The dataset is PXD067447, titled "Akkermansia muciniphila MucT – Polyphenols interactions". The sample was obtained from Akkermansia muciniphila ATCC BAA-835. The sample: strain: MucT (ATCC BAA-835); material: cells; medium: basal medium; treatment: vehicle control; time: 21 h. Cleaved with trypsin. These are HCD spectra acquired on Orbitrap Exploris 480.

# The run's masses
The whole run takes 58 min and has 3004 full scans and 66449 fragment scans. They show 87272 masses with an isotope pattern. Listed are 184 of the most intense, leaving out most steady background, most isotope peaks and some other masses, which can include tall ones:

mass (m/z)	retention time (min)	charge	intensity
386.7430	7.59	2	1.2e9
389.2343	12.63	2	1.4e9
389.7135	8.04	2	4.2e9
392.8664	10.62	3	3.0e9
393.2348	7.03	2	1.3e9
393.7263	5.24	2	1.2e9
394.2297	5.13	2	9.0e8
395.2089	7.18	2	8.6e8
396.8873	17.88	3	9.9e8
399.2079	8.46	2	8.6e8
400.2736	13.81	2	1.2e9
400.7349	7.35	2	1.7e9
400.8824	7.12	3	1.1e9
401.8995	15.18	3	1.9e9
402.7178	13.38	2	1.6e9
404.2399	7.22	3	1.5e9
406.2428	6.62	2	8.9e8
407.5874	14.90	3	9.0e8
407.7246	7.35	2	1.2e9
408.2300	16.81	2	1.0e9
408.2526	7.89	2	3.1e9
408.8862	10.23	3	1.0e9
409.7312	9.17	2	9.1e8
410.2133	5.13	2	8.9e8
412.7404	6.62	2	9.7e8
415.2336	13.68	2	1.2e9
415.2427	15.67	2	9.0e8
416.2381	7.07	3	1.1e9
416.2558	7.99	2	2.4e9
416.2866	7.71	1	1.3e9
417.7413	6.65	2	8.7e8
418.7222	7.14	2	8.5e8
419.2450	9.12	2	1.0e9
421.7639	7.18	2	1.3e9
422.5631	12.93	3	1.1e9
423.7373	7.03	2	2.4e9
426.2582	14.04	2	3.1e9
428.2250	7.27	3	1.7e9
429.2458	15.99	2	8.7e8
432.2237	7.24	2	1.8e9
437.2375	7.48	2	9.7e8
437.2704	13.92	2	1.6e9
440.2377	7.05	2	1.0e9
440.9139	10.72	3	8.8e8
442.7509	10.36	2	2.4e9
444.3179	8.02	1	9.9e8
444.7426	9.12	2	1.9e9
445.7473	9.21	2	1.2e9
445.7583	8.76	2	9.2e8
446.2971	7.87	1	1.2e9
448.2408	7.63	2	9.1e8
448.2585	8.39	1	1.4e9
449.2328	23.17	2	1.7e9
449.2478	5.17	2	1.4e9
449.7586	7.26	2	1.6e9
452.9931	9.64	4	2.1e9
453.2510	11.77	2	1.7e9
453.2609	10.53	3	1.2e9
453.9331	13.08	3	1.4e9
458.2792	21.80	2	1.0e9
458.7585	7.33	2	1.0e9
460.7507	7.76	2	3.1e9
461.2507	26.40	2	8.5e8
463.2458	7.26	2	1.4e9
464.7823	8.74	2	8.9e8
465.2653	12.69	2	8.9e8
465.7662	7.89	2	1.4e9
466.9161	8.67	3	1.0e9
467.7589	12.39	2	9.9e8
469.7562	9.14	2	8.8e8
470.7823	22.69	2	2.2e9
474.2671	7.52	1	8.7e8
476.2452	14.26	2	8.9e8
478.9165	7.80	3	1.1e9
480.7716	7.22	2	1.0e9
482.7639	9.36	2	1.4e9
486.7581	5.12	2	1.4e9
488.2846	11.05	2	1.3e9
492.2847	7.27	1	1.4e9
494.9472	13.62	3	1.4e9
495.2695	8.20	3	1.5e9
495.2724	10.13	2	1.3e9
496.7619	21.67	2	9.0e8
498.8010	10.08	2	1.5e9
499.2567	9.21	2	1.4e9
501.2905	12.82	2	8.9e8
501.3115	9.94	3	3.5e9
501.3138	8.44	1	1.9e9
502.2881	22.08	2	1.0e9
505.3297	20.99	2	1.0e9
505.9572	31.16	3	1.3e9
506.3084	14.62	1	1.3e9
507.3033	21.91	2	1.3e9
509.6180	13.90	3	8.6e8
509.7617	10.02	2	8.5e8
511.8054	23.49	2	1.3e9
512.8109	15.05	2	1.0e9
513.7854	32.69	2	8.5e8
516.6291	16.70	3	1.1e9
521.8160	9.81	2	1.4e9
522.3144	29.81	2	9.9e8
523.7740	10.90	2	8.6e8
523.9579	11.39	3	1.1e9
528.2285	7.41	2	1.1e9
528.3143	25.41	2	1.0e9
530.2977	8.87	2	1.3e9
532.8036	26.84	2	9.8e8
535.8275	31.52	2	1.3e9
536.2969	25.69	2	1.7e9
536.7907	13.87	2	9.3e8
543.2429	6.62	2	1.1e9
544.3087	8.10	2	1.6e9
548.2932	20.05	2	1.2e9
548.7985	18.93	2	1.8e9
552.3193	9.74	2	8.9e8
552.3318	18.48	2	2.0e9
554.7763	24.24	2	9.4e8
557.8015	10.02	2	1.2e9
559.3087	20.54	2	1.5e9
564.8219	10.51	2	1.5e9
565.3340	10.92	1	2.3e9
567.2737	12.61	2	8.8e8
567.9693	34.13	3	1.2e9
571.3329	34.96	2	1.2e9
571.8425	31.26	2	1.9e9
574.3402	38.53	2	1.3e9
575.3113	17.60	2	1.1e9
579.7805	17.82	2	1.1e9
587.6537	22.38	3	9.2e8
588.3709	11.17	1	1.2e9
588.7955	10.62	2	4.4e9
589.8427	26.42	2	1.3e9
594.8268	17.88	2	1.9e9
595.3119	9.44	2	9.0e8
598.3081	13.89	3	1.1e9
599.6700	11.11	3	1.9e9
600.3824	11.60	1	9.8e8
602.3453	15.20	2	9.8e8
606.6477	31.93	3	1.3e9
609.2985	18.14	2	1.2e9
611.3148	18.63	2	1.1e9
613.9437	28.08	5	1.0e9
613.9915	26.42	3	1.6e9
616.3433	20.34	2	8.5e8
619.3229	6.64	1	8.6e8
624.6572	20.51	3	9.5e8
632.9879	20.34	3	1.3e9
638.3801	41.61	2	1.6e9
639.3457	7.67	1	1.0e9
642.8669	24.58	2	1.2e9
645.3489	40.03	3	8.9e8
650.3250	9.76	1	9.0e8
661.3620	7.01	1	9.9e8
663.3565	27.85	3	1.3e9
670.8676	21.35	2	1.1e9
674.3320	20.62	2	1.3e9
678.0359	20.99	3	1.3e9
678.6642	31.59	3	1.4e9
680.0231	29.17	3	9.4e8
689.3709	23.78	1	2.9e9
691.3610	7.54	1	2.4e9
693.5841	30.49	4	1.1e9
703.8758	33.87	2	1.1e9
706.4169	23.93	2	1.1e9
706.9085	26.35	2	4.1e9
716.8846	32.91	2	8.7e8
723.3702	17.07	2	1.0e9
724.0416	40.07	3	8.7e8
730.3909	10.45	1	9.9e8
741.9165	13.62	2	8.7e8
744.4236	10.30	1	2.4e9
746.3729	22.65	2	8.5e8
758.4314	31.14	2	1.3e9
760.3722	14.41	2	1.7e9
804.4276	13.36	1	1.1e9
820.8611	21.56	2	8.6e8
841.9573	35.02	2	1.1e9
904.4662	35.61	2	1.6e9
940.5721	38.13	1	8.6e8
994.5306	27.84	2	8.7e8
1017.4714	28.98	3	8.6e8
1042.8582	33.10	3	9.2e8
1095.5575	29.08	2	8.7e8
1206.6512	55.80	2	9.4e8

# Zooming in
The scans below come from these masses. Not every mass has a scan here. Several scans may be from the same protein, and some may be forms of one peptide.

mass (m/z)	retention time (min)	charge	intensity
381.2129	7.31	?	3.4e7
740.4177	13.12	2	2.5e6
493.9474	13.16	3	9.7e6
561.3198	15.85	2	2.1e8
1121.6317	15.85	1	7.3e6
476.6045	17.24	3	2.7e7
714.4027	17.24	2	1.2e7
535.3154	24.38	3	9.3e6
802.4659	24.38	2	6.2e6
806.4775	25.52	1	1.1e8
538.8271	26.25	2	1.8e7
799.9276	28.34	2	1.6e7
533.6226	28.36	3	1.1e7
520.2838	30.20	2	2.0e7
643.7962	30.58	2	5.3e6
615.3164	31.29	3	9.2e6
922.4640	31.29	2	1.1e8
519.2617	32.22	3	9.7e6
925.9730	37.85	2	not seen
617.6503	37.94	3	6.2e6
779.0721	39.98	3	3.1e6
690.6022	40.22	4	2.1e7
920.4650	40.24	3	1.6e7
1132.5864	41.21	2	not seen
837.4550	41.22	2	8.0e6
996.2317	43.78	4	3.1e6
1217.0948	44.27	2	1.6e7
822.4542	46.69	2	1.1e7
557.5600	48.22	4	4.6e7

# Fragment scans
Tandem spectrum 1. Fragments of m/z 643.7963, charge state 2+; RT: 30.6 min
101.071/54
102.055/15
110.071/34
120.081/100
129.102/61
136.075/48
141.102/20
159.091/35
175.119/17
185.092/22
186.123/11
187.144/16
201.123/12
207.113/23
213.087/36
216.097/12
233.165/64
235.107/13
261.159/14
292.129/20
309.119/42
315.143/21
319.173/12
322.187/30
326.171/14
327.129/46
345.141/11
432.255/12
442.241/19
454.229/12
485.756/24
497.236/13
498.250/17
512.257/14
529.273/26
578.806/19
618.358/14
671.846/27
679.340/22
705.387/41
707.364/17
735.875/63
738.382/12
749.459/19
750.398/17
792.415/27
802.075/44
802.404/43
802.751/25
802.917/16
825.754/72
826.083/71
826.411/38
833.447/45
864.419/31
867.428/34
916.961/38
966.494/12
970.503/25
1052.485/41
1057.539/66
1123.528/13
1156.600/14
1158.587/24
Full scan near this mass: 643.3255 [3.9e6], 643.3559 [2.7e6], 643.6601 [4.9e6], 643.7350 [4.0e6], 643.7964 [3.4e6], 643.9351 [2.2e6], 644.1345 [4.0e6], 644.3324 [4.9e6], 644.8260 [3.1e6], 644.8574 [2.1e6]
Peak assignments: y1 175.119 | y2 322.187 | y5 679.340 | y7 864.419 | y9 1052.485 | y10 1123.528 | b2 235.107 | b3 292.129 | a2 207.113 | Imm-E 102.055 | Imm-F 120.081 | Imm-Y 136.075
Match: YAGMNAIEDFR (confidence 99%)
From: Uncharacterized protein (Amuc_1743, B2UMK5)

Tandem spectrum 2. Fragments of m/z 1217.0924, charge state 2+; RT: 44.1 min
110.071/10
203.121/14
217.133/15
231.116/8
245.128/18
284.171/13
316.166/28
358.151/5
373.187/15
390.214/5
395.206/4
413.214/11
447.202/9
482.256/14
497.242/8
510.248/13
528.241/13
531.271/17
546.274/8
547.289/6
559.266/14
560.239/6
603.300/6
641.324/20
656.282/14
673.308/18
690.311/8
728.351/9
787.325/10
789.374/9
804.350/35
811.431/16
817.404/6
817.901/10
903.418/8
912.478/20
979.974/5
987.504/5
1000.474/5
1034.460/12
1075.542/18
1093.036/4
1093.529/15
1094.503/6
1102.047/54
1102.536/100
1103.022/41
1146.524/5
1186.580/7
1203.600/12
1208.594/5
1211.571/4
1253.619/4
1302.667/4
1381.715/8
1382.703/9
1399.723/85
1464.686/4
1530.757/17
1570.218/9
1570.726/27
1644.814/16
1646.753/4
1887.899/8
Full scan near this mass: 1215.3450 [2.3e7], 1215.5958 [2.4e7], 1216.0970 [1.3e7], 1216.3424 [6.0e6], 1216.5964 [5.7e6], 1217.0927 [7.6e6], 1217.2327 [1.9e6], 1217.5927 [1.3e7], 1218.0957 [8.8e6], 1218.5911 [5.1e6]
Peak assignments: y2 284.171 | y3 413.214 | y4 528.241 | y5 641.324 | y7 811.431 | y8 912.478 | y9 1075.542 | y10 1203.600 | y11 1302.667 | y12 1399.723 | y13 1530.757 | y14 1644.814 | y16 1887.899 | y17^2 979.974 | b2 231.116 | b5 546.274 | b6 603.300 | b7 789.374 | b8 903.418 | b9 1034.460 | y3-H2O 395.206 | y10-NH3 1186.580 | y12-H2O 1381.715 | y12-NH3 1382.703 | y19-H2O^2 1093.036 | y19-NH3^2 1093.529 | a2 203.121 | internal PF-CO 217.133 | internal PF 245.128 | internal PFA 316.166 | internal GWN 358.151 | internal PFAG 373.187 | internal PFAGW 559.266 | internal PFAGWN 673.308 | Imm-H 110.071
Match: MVPFAGWNMPVQYTGILDEHK (confidence 99%)
From: Aminomethyltransferase (gcvT, B2UNH2)

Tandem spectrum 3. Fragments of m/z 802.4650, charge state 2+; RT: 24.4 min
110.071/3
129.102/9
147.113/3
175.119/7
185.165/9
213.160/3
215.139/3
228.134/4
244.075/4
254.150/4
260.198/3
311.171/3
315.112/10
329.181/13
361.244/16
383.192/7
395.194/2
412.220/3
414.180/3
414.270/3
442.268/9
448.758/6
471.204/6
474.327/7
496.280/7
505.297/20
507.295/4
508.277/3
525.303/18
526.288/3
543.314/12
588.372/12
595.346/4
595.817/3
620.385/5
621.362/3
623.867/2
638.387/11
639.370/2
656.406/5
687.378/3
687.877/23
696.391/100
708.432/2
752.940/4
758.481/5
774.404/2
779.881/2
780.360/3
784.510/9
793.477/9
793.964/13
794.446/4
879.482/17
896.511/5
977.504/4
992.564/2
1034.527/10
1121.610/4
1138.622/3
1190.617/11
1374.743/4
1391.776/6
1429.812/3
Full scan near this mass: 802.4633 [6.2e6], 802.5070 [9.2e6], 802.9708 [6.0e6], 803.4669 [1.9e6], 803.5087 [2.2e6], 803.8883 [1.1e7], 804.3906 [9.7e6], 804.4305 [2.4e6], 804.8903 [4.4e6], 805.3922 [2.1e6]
Peak assignments: y1 175.119 | y8 896.511 | y8^2 448.758 | y9^2 505.297 | y10 1138.622 | y13 1391.776 | y13^2 696.391 | y14^2 752.940 | b2 213.160 | b6 595.346 | b7 708.432 | b14 1429.812 | y8-NH3 879.482 | y9-NH3 992.564 | y10-NH3 1121.610 | y13-NH3 1374.743 | y13-H2O^2 687.378 | y13-NH3^2 687.877 | a2 185.165 | precursor-NH3^2 793.964 | internal PGV 254.150 | internal PGVE 383.192 | internal PGVEL 496.280
Match: VIPGVELPPRNGISR (confidence 90%)
From: Aminomethyltransferase (gcvT, B2UNH2)

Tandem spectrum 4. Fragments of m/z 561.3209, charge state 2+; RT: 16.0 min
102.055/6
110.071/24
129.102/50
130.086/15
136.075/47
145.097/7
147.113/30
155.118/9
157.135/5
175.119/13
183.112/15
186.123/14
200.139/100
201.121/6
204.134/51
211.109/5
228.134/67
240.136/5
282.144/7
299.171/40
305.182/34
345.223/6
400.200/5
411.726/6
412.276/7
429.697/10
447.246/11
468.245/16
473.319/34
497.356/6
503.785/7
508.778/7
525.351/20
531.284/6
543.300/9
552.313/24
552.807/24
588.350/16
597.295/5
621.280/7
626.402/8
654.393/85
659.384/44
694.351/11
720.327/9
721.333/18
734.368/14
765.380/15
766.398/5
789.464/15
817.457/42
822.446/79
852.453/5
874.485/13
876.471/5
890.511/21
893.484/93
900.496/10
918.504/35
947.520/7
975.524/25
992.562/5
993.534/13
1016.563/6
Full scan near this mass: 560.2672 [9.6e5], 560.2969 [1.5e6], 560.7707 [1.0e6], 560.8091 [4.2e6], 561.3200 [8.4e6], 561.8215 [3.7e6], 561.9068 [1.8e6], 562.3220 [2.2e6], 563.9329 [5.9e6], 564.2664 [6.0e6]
Peak assignments: y1 147.113 | y2 204.134 | y3 305.182 | y4 468.245 | y8 852.453 | b5 525.351 | b6 654.393 | b7 817.457 | b8 918.504 | b9 975.524 | y1-H2O 129.102 | y1-NH3 130.086 | y2-H2O 186.123 | y9-H2O 947.520 | b8-H2O 900.496 | a5 497.356 | a6 626.402 | a7 789.464 | a8 890.511 | precursor-H2O^2 552.313 | precursor-NH3^2 552.807 | Imm-E 102.055 | Imm-Y 136.075
Match: RLAAIEYTGK (confidence 99%)
From: Aminomethyltransferase (gcvT, B2UNH2)

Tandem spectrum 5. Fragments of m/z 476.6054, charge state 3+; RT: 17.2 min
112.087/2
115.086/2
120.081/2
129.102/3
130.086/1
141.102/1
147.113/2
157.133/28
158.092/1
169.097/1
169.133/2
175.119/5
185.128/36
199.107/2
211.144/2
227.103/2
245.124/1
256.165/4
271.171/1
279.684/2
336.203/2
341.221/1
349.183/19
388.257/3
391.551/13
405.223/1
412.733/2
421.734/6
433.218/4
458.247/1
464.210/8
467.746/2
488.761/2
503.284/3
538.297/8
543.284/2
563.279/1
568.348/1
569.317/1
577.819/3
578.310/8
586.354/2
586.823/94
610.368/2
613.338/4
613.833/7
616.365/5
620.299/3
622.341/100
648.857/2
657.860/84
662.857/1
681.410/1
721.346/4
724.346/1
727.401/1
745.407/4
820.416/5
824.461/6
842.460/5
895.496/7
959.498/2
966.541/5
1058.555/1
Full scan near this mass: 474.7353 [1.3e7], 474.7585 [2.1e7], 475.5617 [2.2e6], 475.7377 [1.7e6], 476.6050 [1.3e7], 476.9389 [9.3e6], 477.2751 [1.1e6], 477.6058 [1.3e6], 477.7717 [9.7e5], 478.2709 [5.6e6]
Peak assignments: y1 175.119 | y3 349.183 | y4 464.210 | y5 563.279 | y6 620.299 | y7 721.346 | y8 820.416 | y9^2 488.761 | y10^2 538.297 | y11^2 586.823 | y11^3 391.551 | y12^2 622.341 | y13^2 657.860 | b2 185.128 | b3 256.165 | y1-NH3 158.092 | y2-NH3 245.124 | y9-NH3 959.498 | y10-NH3 1058.555 | y11-H2O^2 577.819 | y11-NH3^2 578.310 | y12-H2O^2 613.338 | y12-NH3^2 613.833 | y13-H2O^2 648.857 | a2 157.133 | internal AP-CO 141.102 | internal AP 169.097 | internal PVRVTG 610.368 | Imm-R-NH3 112.087
Match: LAAPVRVTGVDSSR (confidence 99%)
From: Uncharacterized protein (Amuc_1743, B2UMK5)

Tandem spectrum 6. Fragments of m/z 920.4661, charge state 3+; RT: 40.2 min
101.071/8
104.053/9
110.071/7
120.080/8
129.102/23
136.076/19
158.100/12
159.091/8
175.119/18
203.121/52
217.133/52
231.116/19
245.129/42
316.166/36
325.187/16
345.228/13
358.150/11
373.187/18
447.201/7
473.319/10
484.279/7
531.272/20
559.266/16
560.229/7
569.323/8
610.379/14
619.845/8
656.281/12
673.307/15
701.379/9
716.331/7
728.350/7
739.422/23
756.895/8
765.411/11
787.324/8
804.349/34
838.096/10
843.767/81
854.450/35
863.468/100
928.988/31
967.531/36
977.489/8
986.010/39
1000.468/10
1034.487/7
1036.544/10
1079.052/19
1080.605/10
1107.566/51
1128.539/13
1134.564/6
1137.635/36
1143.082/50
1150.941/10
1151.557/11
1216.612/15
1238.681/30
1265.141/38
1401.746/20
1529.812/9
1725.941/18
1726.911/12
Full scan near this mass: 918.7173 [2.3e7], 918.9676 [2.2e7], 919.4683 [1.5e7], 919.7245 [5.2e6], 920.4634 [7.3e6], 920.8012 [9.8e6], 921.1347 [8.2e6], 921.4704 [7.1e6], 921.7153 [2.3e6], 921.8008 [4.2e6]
Compared with scan 2, this peptide measures about 326.21 Da heavier. Recurring here: that scan's b2. Shifted by that mass: scan 2's y2 to 610.379 (y5 here), y3 to 739.422 (y6 here), y4 to 854.450 (y7 here), y5 to 967.531 (y8 here), y7 to 1137.635 (y10 here).
Peak assignments: y1 175.119 | y3 345.228 | y4 473.319 | y5 610.379 | y6 739.422 | y7 854.450 | y8 967.531 | y9 1080.605 | y10 1137.635 | y10^2 569.323 | y11 1238.681 | y11^2 619.845 | y12 1401.746 | y12^2 701.379 | y13 1529.812 | y13^2 765.411 | y15 1725.941 | y15^2 863.468 | y16^2 928.988 | y17^2 986.010 | y18^2 1079.052 | y19^2 1107.566 | y20^2 1143.082 | y21^2 1216.612 | y22^2 1265.141 | y22^3 843.767 | b2 231.116 | y13-NH3^2 756.895 | y17-NH3^2 977.489 | y20-NH3^2 1134.564 | a2 203.121 | internal PF-CO 217.133 | internal PF 245.129 | internal PFA 316.166 | internal PVQ 325.187 | internal GWN 358.150 | internal PFAG 373.187 | internal PFAGW 559.266 | internal PFAGWN 673.307 | Imm-Q 101.071 | Imm-M 104.053 | Imm-H 110.071 | Imm-F 120.080 | Imm-Y 136.076 | Imm-W 159.091
Match: MVPFAGWNMPVQYTGILDEHKAVR (confidence 99%)
From: Aminomethyltransferase (gcvT, B2UNH2)

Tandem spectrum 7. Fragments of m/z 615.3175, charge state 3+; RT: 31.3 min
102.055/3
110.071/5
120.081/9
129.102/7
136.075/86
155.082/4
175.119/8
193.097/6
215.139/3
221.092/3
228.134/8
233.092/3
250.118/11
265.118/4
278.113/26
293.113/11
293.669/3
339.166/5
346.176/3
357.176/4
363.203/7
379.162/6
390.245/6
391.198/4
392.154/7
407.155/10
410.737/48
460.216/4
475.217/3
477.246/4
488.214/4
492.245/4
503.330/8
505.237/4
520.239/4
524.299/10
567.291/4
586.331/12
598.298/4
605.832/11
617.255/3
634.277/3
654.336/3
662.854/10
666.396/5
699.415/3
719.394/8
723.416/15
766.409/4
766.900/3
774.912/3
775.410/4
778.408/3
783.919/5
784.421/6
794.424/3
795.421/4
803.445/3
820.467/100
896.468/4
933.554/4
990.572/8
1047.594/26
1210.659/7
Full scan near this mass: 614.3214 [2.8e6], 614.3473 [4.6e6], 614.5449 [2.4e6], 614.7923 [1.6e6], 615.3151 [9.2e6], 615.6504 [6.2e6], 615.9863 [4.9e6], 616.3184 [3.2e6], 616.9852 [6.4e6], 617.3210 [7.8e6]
Peak assignments: y1 175.119 | y3 390.245 | y4 503.330 | y5 666.396 | y6 723.416 | y7 820.467 | y7^2 410.737 | y8 933.554 | y9 990.572 | y10 1047.594 | y10^2 524.299 | y11 1210.659 | y11^2 605.832 | y12^2 662.854 | y13^2 719.394 | y14^2 783.919 | b3 278.113 | b4 407.155 | b5 520.239 | b6 634.277 | y7-NH3 803.445 | y12-NH3^2 654.336 | y14-H2O^2 774.912 | y14-NH3^2 775.410 | b6-NH3 617.255 | a3 250.118 | a4 379.162 | a5 492.245 | internal PG 155.082 | internal GY-CO 193.097 | internal GY 221.092 | internal LN 228.134 | internal YE-CO 265.118 | internal YE 293.113 | internal ELN-H2O 339.166 | internal ELN 357.176 | internal LNY 391.198 | internal NYGG 392.154 | Imm-E 102.055 | Imm-Y 136.075 | y14^2 isotope 784.421
Match: GGYELNYGGLPGYLSKR (confidence 99%)
From: Uncharacterized protein (Amuc_1743, B2UMK5)

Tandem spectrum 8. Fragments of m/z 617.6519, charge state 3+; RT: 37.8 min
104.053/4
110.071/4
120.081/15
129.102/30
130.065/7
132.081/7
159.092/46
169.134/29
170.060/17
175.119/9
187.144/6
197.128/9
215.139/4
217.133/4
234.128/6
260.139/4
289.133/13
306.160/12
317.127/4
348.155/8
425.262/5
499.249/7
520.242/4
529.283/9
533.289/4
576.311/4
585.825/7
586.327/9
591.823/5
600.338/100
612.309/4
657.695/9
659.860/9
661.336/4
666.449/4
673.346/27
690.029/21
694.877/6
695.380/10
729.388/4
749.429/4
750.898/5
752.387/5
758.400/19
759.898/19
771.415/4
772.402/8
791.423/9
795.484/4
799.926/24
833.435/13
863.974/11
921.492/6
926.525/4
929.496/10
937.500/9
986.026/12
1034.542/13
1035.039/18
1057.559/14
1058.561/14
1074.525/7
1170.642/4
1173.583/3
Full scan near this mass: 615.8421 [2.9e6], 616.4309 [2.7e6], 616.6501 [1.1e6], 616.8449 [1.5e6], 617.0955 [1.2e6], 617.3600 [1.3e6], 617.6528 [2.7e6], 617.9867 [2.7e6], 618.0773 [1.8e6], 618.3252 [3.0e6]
Peak assignments: y1 175.119 | y7 673.346 | y10 929.496 | y12 1057.559 | y12^2 529.283 | y13 1170.642 | y13^2 585.825 | y15^2 694.877 | a2 306.160 | internal FEA 348.155 | Imm-F 120.081 | Imm-W 159.092 | y13^2 isotope 586.327 | y12 isotope 1058.561
Match: WFEAFLGAGAKPCGLGAR (confidence 90%)
From: Aminomethyltransferase (gcvT, B2UNH2)

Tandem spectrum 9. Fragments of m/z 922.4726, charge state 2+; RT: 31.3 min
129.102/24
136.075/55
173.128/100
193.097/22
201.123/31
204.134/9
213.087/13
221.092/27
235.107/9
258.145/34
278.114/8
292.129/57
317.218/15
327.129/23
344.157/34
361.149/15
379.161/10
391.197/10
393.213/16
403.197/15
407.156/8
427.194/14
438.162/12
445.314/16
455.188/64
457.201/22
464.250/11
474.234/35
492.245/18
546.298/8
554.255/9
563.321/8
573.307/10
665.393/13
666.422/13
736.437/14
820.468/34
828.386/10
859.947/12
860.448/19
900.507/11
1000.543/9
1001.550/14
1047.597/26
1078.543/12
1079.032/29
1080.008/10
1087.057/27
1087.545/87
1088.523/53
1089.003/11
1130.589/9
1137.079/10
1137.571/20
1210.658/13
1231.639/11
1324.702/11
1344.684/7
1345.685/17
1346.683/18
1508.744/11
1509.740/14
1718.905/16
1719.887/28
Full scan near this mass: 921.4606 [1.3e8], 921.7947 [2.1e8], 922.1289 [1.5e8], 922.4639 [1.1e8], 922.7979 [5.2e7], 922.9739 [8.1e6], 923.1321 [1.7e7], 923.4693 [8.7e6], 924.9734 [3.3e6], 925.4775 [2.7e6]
The same neutral mass as scan 7, in a different charge state and at about the same time. Shared peaks include scan 7's b3, b4, y7, y10 and y11.
Peak assignments: y7 820.468 | y10 1047.597 | y11 1210.658 | y12 1324.702 | b3 278.114 | b4 407.156 | a4 379.161 | Imm-Y 136.075
Match: GGYELNYGGLPGYLSKR (confidence 90%)
From: Uncharacterized protein (Amuc_1743, B2UMK5)
Likely also present: SIGYAVPDNQPLYNTETYAGYKLGK/3 at m/z 921.46, with b2 201.123 | y2 204.134 | b3 258.145 | y3 317.218 | y4 445.314 | b5 492.245 | y7 736.437 | y9 1000.543 | y12 1344.684

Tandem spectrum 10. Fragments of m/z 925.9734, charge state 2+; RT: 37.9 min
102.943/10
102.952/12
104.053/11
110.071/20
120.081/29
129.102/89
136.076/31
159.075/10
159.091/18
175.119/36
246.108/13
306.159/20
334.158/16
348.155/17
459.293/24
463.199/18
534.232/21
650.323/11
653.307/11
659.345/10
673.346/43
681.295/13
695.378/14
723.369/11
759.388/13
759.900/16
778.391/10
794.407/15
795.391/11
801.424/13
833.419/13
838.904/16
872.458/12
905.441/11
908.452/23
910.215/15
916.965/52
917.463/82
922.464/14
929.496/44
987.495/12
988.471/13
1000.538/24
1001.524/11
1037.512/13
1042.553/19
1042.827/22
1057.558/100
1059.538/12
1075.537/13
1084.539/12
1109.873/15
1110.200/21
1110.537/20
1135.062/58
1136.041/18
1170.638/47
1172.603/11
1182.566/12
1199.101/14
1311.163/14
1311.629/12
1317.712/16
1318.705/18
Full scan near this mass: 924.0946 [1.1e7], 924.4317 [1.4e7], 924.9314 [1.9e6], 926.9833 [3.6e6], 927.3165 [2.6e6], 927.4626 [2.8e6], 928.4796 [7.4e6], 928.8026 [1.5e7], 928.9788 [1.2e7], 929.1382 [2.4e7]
Same neutral mass as scan 8, in a different charge state and at about the same time. Shared peaks include scan 8's y1, y7, y10, y12 and y13.
Peak assignments: y1 175.119 | y7 673.346 | y8 801.424 | y10 929.496 | y11 1000.538 | y12 1057.558 | y13 1170.638 | y14 1317.712 | y14^2 659.345 | y16^2 759.388 | b2 334.158 | b3 463.199 | b4 534.232 | b5 681.295 | b17^2 838.904 | b16-H2O^2 794.407 | a2 306.159 | a5 653.307 | precursor-H2O^2 916.965 | precursor-NH3^2 917.463 | internal FEA 348.155 | Imm-F 120.081 | Imm-W 159.091 | y14 isotope 1318.705
Match: WFEAFLGAGAKPCGLGAR (confidence 99%)
From: Aminomethyltransferase (gcvT, B2UNH2)

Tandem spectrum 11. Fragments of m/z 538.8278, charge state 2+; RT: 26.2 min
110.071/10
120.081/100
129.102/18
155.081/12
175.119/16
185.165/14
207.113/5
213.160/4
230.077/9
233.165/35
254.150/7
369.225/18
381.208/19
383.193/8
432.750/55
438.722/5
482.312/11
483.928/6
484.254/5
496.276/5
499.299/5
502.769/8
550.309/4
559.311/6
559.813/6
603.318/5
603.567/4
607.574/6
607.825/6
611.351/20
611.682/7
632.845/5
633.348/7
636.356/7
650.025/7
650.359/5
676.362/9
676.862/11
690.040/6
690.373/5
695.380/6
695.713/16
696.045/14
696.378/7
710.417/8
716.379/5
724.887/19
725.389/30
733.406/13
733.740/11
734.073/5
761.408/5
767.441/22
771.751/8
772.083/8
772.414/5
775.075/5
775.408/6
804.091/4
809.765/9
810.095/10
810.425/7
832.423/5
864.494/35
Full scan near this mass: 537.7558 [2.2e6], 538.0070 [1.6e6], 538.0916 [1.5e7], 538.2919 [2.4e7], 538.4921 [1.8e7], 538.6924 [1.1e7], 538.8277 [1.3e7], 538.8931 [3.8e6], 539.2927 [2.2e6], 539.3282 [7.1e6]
Compared with scan 3, the neutral mass is about 527.27 Da lighter. Shared peaks include that scan's b2 and y1. Shifted by that mass, divided by the ion's charge: that scan's y10 to 611.351 (y5 here), y13 to 864.494 (y8 here), y13^2 to 432.750 (y8^2 here).
Peak assignments: y1 175.119 | y3 369.225 | y4 482.312 | y5 611.351 | y6 710.417 | y7 767.441 | y8 864.494 | y8^2 432.750 | b2 213.160 | a2 185.165 | internal PGV 254.150 | internal PGVE 383.193 | internal PGVEL 496.276
Match: VIPGVELPPR (confidence 99%)
From: Aminomethyltransferase (gcvT, B2UNH2)

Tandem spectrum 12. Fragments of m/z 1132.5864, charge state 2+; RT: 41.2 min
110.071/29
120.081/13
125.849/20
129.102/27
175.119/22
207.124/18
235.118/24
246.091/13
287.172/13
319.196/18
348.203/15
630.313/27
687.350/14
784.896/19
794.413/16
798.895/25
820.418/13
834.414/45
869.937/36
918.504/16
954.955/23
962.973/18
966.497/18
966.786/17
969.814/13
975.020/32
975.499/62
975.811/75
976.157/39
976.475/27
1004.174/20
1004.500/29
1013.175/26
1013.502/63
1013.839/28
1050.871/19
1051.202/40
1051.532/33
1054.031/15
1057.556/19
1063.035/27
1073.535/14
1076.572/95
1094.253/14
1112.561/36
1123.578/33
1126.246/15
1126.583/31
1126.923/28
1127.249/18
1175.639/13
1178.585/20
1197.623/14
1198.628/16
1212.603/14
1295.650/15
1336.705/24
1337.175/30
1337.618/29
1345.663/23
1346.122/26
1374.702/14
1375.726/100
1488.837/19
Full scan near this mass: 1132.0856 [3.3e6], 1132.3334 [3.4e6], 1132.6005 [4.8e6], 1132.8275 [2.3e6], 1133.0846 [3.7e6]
Peak assignments: y1 175.119 | y12 1057.556 | b13-H2O 1374.702 | precursor-H2O^2 1123.578 | Imm-F 120.081
Match: EGVKWFEAFLGAGAKPCGLGAR (confidence 60%) / other (confidence 40%)
From: Aminomethyltransferase (gcvT, B2UNH2), if the peptide is right

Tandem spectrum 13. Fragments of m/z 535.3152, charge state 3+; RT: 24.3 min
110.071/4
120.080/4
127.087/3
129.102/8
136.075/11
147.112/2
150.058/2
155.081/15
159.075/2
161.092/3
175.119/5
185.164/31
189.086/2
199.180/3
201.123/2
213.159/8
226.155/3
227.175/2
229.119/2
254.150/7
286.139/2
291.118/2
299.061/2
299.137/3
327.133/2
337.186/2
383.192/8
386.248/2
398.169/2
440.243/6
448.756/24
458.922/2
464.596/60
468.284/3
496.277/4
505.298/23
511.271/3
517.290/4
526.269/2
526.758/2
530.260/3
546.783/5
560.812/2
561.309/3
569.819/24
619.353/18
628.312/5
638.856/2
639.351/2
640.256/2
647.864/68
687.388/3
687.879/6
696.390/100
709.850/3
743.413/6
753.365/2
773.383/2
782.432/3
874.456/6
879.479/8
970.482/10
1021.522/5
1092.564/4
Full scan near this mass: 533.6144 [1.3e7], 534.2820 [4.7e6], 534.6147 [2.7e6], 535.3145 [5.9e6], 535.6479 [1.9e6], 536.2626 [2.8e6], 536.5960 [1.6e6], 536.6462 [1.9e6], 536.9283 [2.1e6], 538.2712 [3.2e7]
Same neutral mass as scan 3, in a different charge state and at about the same time. The peaks in common include scan 3's b2, y1, y8^2, y9^2 and y13^2.
Peak assignments: y1 175.119 | y8^2 448.756 | y9^2 505.298 | y10^2 569.819 | y11^2 619.353 | y12^2 647.864 | y13^2 696.390 | y13^3 464.596 | b2 213.159 | y7-NH3 782.432 | y8-NH3 879.479 | y8-NH3^2 440.243 | y10-H2O^2 560.812 | y10-NH3^2 561.309 | y12-H2O^2 638.856 | y12-NH3^2 639.351 | y13-H2O^2 687.388 | y13-NH3^2 687.879 | a2 185.164 | internal PG-CO 127.087 | internal PG 155.081 | internal IS 201.123 | internal VE 229.119 | internal PGV 254.150 | internal GVE 286.139 | internal PGVE 383.192 | internal PGVEL 496.277
Match: VIPGVELPPRNGISR (confidence 99%)
From: Aminomethyltransferase (gcvT, B2UNH2)
Likely also present: TSYYAFMSQRPQK/3 at m/z 536.26, with y1 147.112 | b2 189.086 | y6 743.413 | y7 874.456 | y8 1021.522 | y9 1092.564

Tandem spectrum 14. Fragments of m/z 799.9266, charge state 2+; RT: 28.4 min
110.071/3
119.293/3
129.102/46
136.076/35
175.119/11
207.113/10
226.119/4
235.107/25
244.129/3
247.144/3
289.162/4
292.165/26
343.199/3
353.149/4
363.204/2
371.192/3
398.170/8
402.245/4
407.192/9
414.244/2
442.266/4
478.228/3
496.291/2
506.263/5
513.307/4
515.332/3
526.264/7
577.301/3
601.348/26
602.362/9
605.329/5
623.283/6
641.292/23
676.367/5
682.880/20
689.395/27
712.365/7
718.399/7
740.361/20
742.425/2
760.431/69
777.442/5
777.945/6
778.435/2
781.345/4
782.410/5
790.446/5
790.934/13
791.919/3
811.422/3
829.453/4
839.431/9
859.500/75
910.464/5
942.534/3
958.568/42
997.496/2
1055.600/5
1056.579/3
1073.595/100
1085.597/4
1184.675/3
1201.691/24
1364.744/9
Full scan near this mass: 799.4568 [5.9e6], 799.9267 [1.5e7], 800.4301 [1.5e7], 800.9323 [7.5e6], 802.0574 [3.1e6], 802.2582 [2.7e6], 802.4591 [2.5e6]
Peak assignments: y1 175.119 | y2 289.162 | y3 402.245 | y4 515.332 | y5 602.362 | y6 689.395 | y7 760.431 | y8 859.500 | y9 958.568 | y10 1073.595 | y11 1201.691 | y11^2 601.348 | y12 1364.744 | y12^2 682.880 | y13^2 718.399 | b2 235.107 | b3 398.170 | b4 526.264 | b5 641.292 | b6 740.361 | b7 839.431 | b8 910.464 | b9 997.496 | y7-H2O 742.425 | b5-H2O 623.283 | a2 207.113 | a6 712.365 | internal KD 244.129 | internal YK 292.165 | internal KDV 343.199 | internal AYK 363.204 | internal YKD 407.192 | internal KDVV 442.266 | internal AYKD 478.228 | internal YKDV 506.263 | Imm-Y 136.076
Match: YAYKDVVASSLLNR (confidence 90%)
From: Uncharacterized protein (Amuc_1743, B2UMK5)

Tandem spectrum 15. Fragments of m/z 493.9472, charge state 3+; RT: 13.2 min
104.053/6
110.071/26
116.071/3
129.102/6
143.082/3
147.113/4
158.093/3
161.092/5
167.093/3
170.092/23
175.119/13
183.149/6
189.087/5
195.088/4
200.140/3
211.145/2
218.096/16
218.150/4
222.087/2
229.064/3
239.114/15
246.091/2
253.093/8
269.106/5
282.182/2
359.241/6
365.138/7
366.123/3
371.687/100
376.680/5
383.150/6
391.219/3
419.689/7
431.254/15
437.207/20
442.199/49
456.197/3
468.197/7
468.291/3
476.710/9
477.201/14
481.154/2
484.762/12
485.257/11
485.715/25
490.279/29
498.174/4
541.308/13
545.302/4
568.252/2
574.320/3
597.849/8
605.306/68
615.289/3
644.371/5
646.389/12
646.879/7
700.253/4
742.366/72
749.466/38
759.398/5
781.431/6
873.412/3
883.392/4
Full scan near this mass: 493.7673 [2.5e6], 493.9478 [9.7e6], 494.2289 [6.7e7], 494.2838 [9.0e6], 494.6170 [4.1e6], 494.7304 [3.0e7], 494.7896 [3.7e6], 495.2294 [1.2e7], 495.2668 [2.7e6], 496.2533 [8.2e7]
Peak assignments: y1 175.119 | y5 545.302 | y6 644.371 | y7 781.431 | y7^2 391.219 | y10^2 541.308 | y11^2 597.849 | y12^3 431.254 | b2 189.087 | y1-NH3 158.093 | a2 161.092 | Imm-H 110.071
Match: STPLATKHVELGAR (confidence 90%)
From: Aminomethyltransferase (gcvT, B2UNH2)
Likely also present: NMHDMALR/2 at m/z 494.23, with b2 246.091 | y3 359.241 | b3 383.150 | y4 490.279 | b4 498.174 | y5 605.306 | b6 700.253 | y6 742.366

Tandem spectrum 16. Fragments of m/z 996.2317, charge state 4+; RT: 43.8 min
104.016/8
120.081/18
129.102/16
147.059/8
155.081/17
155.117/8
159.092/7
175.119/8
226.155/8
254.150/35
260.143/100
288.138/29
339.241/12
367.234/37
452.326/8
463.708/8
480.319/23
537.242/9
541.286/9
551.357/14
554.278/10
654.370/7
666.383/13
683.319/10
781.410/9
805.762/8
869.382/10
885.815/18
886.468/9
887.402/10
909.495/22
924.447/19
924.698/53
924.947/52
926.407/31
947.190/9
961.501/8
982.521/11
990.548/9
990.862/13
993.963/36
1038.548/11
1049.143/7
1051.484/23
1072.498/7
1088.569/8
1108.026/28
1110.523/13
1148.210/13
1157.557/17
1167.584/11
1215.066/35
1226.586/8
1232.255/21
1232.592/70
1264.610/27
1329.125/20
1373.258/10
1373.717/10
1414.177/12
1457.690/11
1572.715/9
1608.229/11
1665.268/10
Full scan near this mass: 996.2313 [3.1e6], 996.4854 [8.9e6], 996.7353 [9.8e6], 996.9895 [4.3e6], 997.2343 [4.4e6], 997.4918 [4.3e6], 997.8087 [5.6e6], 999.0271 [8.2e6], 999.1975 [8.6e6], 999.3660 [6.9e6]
Peak assignments: nothing assigned
Match: unidentified

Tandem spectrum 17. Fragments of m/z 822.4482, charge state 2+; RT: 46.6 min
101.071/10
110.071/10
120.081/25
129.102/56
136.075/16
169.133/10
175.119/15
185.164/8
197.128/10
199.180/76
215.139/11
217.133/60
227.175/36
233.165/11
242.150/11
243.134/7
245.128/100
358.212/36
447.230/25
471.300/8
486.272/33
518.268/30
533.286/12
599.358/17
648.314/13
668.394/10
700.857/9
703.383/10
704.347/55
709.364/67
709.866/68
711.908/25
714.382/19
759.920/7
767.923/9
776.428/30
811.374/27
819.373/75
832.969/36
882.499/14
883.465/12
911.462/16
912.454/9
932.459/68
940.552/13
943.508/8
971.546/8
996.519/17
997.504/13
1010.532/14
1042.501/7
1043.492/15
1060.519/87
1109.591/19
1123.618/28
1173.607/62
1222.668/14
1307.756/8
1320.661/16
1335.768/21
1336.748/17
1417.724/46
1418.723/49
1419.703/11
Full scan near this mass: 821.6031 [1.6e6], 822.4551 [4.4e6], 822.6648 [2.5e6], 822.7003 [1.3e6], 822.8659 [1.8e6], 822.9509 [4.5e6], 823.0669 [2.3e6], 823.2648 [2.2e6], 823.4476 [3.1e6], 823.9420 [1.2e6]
Peak assignments: y1 175.119 | y4 447.230 | y5 518.268 | y6 704.347 | y7 819.373 | y8 932.459 | y9 1060.519 | y10 1173.607 | y11 1320.661 | y12 1417.724 | y12^2 709.364 | b2 227.175 | b4 471.300 | b8 940.552 | y9-H2O 1042.501 | y9-NH3 1043.492 | y12-NH3^2 700.857 | a2 199.180 | internal PF-CO 217.133 | internal IQ 242.150 | internal PF 245.128 | internal IPF 358.212 | internal PFIQ 486.272 | internal PFIQL 599.358 | internal PFIQLD 714.382 | Imm-Q 101.071 | Imm-F 120.081 | y12^2 isotope 709.866 | y12 isotope 1418.723
Match: IIPFIQLDWAGNTR (confidence 99%)
From: Uncharacterized protein (Amuc_1743, B2UMK5)

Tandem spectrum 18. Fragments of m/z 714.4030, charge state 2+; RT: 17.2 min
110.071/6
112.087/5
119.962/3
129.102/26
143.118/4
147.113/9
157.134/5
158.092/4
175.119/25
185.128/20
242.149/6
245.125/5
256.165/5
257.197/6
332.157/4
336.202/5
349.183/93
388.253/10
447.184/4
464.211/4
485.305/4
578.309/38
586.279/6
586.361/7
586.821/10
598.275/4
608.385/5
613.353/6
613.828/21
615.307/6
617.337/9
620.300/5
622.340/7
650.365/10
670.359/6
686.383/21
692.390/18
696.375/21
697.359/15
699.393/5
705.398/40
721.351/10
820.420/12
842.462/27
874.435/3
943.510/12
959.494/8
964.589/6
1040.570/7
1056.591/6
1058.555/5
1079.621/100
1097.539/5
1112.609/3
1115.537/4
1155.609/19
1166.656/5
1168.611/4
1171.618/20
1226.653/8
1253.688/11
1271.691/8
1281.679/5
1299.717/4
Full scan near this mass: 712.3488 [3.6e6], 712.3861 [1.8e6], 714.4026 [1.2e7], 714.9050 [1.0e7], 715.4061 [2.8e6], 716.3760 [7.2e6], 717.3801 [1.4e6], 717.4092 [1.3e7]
Same neutral mass as scan 5, in a different charge state and at about the same time. The peaks in common include scan 5's y1, y3, y4, y6, y7, y8, y11^2 and y12^2.
Peak assignments: y1 175.119 | y3 349.183 | y4 464.211 | y6 620.300 | y7 721.351 | y8 820.420 | y11^2 586.821 | y12^2 622.340 | b2 185.128 | b3 256.165 | b6 608.385 | b10 964.589 | b11 1079.621 | b12 1166.656 | b13 1253.688 | y1-NH3 158.092 | y2-NH3 245.125 | y3-NH3 332.157 | y4-NH3 447.184 | y9-NH3 959.494 | y10-NH3 1058.555 | y11-NH3 1155.609 | y11-NH3^2 578.309 | y12-NH3 1226.653 | y12-NH3^2 613.828 | a2 157.134 | precursor-H2O^2 705.398 | Imm-R-NH3 112.087
Match: LAAPVRVTGVDSSR (confidence 99%)
From: Uncharacterized protein (Amuc_1743, B2UMK5)

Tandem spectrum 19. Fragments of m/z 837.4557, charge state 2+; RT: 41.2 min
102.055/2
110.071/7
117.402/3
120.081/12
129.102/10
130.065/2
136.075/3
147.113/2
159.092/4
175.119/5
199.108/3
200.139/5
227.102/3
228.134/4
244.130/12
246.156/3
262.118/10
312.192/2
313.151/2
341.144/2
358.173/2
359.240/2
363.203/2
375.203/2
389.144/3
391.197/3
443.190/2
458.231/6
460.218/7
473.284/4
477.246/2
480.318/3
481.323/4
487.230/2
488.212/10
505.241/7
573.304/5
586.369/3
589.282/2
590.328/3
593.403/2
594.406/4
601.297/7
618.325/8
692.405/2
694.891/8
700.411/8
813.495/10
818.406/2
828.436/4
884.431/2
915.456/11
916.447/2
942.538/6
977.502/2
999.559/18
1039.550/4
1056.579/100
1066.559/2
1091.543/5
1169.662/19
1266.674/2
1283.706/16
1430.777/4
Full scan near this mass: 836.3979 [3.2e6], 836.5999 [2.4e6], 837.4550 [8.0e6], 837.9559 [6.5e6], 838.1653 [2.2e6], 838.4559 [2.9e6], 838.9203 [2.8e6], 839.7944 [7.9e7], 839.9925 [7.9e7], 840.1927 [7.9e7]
Peak assignments: y1 175.119 | y2 246.156 | y3 359.240 | y4 473.284 | y5 586.369 | y6 700.411 | y7 813.495 | y8 942.538 | y9 999.559 | y10 1056.579 | y11 1169.662 | y12 1283.706 | y13 1430.777 | b3 244.130 | b4 391.197 | b5 505.241 | b6 618.325 | y10-NH3 1039.550 | y12-NH3 1266.674 | b5-H2O 487.230 | b5-NH3 488.212 | b6-NH3 601.297 | a4 363.203 | a5 477.246 | a6 590.328 | internal NI-CO 200.139 | internal NI 228.134 | internal FN 262.118 | internal FNI 375.203 | Imm-E 102.055 | Imm-F 120.081
Match: SGVFNIGGELNLNLAR (confidence 99%)
From: Uncharacterized protein (Amuc_1743, B2UMK5)

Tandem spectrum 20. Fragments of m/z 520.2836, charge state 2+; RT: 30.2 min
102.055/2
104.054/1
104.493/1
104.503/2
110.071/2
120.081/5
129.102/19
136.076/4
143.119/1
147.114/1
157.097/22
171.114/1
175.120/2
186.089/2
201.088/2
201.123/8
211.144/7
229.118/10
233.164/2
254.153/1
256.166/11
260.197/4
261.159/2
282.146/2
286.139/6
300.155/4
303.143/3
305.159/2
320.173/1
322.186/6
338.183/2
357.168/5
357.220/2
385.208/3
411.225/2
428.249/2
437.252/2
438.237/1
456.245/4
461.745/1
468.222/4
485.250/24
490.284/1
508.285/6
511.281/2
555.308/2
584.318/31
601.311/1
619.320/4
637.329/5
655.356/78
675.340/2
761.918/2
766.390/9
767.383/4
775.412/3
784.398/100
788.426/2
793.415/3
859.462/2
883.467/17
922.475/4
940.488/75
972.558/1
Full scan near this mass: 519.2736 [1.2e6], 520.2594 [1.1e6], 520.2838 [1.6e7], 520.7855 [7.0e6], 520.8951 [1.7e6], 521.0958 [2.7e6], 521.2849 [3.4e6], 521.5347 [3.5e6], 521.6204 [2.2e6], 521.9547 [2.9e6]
Peak assignments: y2 322.186 | y3 485.250 | y4 584.318 | y5 655.356 | y6 784.398 | y7 883.467 | y8 940.488 | b2 157.097 | b3 256.166 | b4 385.208 | b5 456.245 | b6 555.308 | y2-NH3 305.159 | y3-NH3 468.222 | y6-H2O 766.390 | y8-H2O 922.475 | y8-H2O^2 461.745 | b5-H2O 438.237 | a2 129.102 | a5 428.249 | precursor-H2O^2 511.281 | internal AV-CO 143.119 | internal AV 171.114 | internal EA 201.088 | internal VE-CO 201.123 | internal VE 229.118 | internal VEA-H2O 282.146 | internal GVE 286.139 | internal VEA 300.155 | internal YR 320.173 | Imm-E 102.055 | Imm-F 120.081 | Imm-Y 136.076
Match: VGVEAVYRF (confidence 99%)
From: Uncharacterized protein (Amuc_1743, B2UMK5)

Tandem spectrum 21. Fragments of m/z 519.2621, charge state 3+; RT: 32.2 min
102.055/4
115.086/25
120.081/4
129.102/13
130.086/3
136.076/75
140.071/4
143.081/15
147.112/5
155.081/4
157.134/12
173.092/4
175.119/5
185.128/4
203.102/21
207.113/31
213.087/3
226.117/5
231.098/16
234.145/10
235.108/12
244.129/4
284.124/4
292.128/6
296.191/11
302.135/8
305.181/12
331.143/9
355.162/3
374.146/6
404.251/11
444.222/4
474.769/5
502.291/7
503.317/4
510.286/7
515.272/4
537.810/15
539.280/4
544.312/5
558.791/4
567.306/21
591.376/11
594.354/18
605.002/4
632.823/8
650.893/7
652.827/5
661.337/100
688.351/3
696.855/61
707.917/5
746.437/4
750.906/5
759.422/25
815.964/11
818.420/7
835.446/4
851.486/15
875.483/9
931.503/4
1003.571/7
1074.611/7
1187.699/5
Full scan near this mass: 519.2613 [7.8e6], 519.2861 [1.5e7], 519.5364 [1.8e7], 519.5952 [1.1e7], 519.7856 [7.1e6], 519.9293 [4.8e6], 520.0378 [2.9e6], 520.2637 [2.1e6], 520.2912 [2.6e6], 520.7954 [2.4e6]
Relative to scan 1, this peptide measures about 269.19 Da heavier. The peaks in common include scan 1's b2, b3 and y1. Moved by the same mass: scan 1's y2 to 591.376 (y4 here).
Peak assignments: y1 175.119 | y4 591.376 | y4^2 296.191 | y6 835.446 | y7^2 474.769 | y8^2 510.286 | y9^2 567.306 | y10^2 632.823 | y11^2 661.337 | y12^2 696.855 | b2 235.108 | b3 292.128 | y6-NH3 818.420 | y7-NH3 931.503 | y9-NH3^2 558.791 | y11-NH3^2 652.827 | y12-NH3^2 688.351 | a2 207.113 | internal AI-CO 157.134 | internal AI 185.128 | internal AGMN 374.146 | Imm-E 102.055 | Imm-F 120.081 | Imm-Y 136.076
Match: YAGMNAIEDFRIR (confidence 99%)
From: Uncharacterized protein (Amuc_1743, B2UMK5)
Likely also present: AATEALCNLLAKEDKVVASK/4 at m/z 519.29, with b2 143.081 | y1 147.112 | y2 234.145 | b3 244.129 | y3 305.181 | y4 404.251 | y5 503.317 | y7 746.437 | y8 875.483 | y10 1074.611 | y11 1187.699

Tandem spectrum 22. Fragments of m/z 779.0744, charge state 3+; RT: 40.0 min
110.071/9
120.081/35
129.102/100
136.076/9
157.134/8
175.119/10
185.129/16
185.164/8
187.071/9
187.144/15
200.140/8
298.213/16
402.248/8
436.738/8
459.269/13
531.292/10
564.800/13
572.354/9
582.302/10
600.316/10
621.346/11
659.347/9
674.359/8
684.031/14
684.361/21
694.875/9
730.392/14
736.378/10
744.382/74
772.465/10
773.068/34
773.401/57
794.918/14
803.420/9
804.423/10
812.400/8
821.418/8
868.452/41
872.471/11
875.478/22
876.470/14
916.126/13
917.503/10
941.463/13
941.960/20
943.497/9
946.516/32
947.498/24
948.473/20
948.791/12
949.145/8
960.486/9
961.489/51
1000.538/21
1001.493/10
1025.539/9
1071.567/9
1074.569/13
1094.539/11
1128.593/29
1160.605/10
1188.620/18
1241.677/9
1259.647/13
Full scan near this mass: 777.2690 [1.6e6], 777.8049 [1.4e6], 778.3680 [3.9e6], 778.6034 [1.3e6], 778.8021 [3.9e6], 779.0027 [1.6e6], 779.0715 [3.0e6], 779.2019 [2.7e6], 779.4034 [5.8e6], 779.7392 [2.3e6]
Peak assignments: y1 175.119 | y7 744.382 | y8 872.471 | y8^2 436.738 | y10 1000.538 | y11 1071.567 | y12 1128.593 | y12^2 564.800 | y13 1241.677 | y13^2 621.346 | y14^2 694.875 | y15^2 730.392 | y16^2 794.918 | y17^2 868.452 | y18^2 961.489 | y19^2 1025.539 | y19^3 684.031 | b2 187.071 | b5 600.316 | b9 1094.539 | b18^2 960.486 | b5-H2O 582.302 | precursor-H2O^3 773.068 | precursor-NH3^3 773.401 | internal AK 200.140 | Imm-F 120.081 | y19^3 isotope 684.361
Match: EGVKWFEAFLGAGAKPC[Propionamide]GLGAR (confidence 70%) / other (confidence 30%)
From: Aminomethyltransferase (gcvT, B2UNH2), if the peptide is right

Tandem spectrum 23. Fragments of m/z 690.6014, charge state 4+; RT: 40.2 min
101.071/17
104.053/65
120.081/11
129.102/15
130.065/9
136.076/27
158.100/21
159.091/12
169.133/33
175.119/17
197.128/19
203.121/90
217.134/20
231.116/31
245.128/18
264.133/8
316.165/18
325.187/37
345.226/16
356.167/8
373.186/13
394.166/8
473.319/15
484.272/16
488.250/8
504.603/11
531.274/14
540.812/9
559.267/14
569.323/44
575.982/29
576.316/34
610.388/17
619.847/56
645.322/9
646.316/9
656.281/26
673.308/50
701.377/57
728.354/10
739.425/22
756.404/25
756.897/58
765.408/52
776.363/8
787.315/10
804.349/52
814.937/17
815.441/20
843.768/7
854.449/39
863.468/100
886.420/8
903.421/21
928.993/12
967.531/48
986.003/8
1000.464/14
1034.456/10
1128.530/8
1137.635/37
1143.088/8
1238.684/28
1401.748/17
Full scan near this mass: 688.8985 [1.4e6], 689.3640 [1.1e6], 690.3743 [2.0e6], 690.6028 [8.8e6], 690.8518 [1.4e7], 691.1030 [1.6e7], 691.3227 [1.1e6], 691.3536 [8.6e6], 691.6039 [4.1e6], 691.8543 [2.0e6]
The same neutral mass as scan 6, at another charge and at about the same time. The peaks in common include that scan's y12, y12^2, y13^2, y15^2, y16^2, y17^2, y20^2 and y22^3.
Peak assignments: y1 175.119 | y3 345.226 | y4 473.319 | y6 739.425 | y7 854.449 | y8 967.531 | y8^2 484.272 | y9^2 540.812 | y10 1137.635 | y10^2 569.323 | y11 1238.684 | y11^2 619.847 | y12 1401.748 | y12^2 701.377 | y13^2 765.408 | y14^2 814.937 | y15^2 863.468 | y15^3 575.982 | y16^2 928.993 | y17^2 986.003 | y20^2 1143.088 | y22^3 843.768 | b2 231.116 | b8 903.421 | b9 1034.456 | y13-H2O^2 756.404 | y13-NH3^2 756.897 | a2 203.121 | internal VP-CO 169.133 | internal VP 197.128 | internal PF-CO 217.134 | internal PF 245.128 | internal PFA 316.165 | internal PVQ 325.187 | internal PFAG 373.186 | internal PVQY 488.250 | internal PFAGW 559.267 | internal PVQYTG 646.316 | internal PFAGWN 673.308 | Imm-Q 101.071 | Imm-M 104.053 | Imm-F 120.081 | Imm-Y 136.076 | Imm-W 159.091 | y15^3 isotope 576.316 | y14^2 isotope 815.441
Match: MVPFAGWNMPVQYTGILDEHKAVR (confidence 99%)
From: Aminomethyltransferase (gcvT, B2UNH2)

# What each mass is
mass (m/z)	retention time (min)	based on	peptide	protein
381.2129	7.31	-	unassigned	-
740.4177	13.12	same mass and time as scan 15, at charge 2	STPLATKHVELGAR	gcvT
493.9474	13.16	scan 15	STPLATKHVELGAR	gcvT
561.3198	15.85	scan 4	RLAAIEYTGK	gcvT
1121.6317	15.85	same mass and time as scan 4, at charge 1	RLAAIEYTGK	gcvT
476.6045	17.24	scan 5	LAAPVRVTGVDSSR	Uncharacterized protein (B2UMK5)
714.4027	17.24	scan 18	LAAPVRVTGVDSSR	Uncharacterized protein (B2UMK5)
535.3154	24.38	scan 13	VIPGVELPPRNGISR	gcvT
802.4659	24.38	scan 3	VIPGVELPPRNGISR	gcvT
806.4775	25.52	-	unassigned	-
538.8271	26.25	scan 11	VIPGVELPPR	gcvT
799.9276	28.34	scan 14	YAYKDVVASSLLNR	Uncharacterized protein (B2UMK5)
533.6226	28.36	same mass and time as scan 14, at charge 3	YAYKDVVASSLLNR	Uncharacterized protein (B2UMK5)
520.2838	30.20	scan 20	VGVEAVYRF	Uncharacterized protein (B2UMK5)
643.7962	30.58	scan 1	YAGMNAIEDFR	Uncharacterized protein (B2UMK5)
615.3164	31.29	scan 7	GGYELNYGGLPGYLSKR	Uncharacterized protein (B2UMK5)
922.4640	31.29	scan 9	GGYELNYGGLPGYLSKR	Uncharacterized protein (B2UMK5)
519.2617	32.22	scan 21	YAGMNAIEDFRIR	Uncharacterized protein (B2UMK5)
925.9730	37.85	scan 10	WFEAFLGAGAKPCGLGAR	gcvT
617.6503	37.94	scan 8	WFEAFLGAGAKPCGLGAR	gcvT
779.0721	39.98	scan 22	EGVKWFEAFLGAGAKPC[Propionamide]GLGAR (uncertain)	gcvT, if the peptide is right
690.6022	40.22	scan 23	MVPFAGWNMPVQYTGILDEHKAVR	gcvT
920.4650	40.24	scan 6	MVPFAGWNMPVQYTGILDEHKAVR	gcvT
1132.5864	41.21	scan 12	EGVKWFEAFLGAGAKPCGLGAR (uncertain)	gcvT, if the peptide is right
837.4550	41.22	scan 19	SGVFNIGGELNLNLAR	Uncharacterized protein (B2UMK5)
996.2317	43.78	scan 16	unassigned	-
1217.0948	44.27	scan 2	MVPFAGWNMPVQYTGILDEHK	gcvT
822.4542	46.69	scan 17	IIPFIQLDWAGNTR	Uncharacterized protein (B2UMK5)
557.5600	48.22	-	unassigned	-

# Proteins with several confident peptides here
- Scans 1, 5, 7, 9, 14, 17, 18, 19, 20 and 21: 8 peptides of Uncharacterized protein (Amuc_1743, B2UMK5). These scans cover residues 50-79, 121-137, 225-238, 242-255 and 261-282 of its 282 residues.
- Scans 2, 3, 4, 6, 8, 10, 11, 13, 15 and 23: 7 peptides of Aminomethyltransferase (gcvT, B2UNH2). These scans cover residues 8-45, 162-176, 209-226 and 280-289 of its 361 residues. Scans 12 and 22 may belong here too.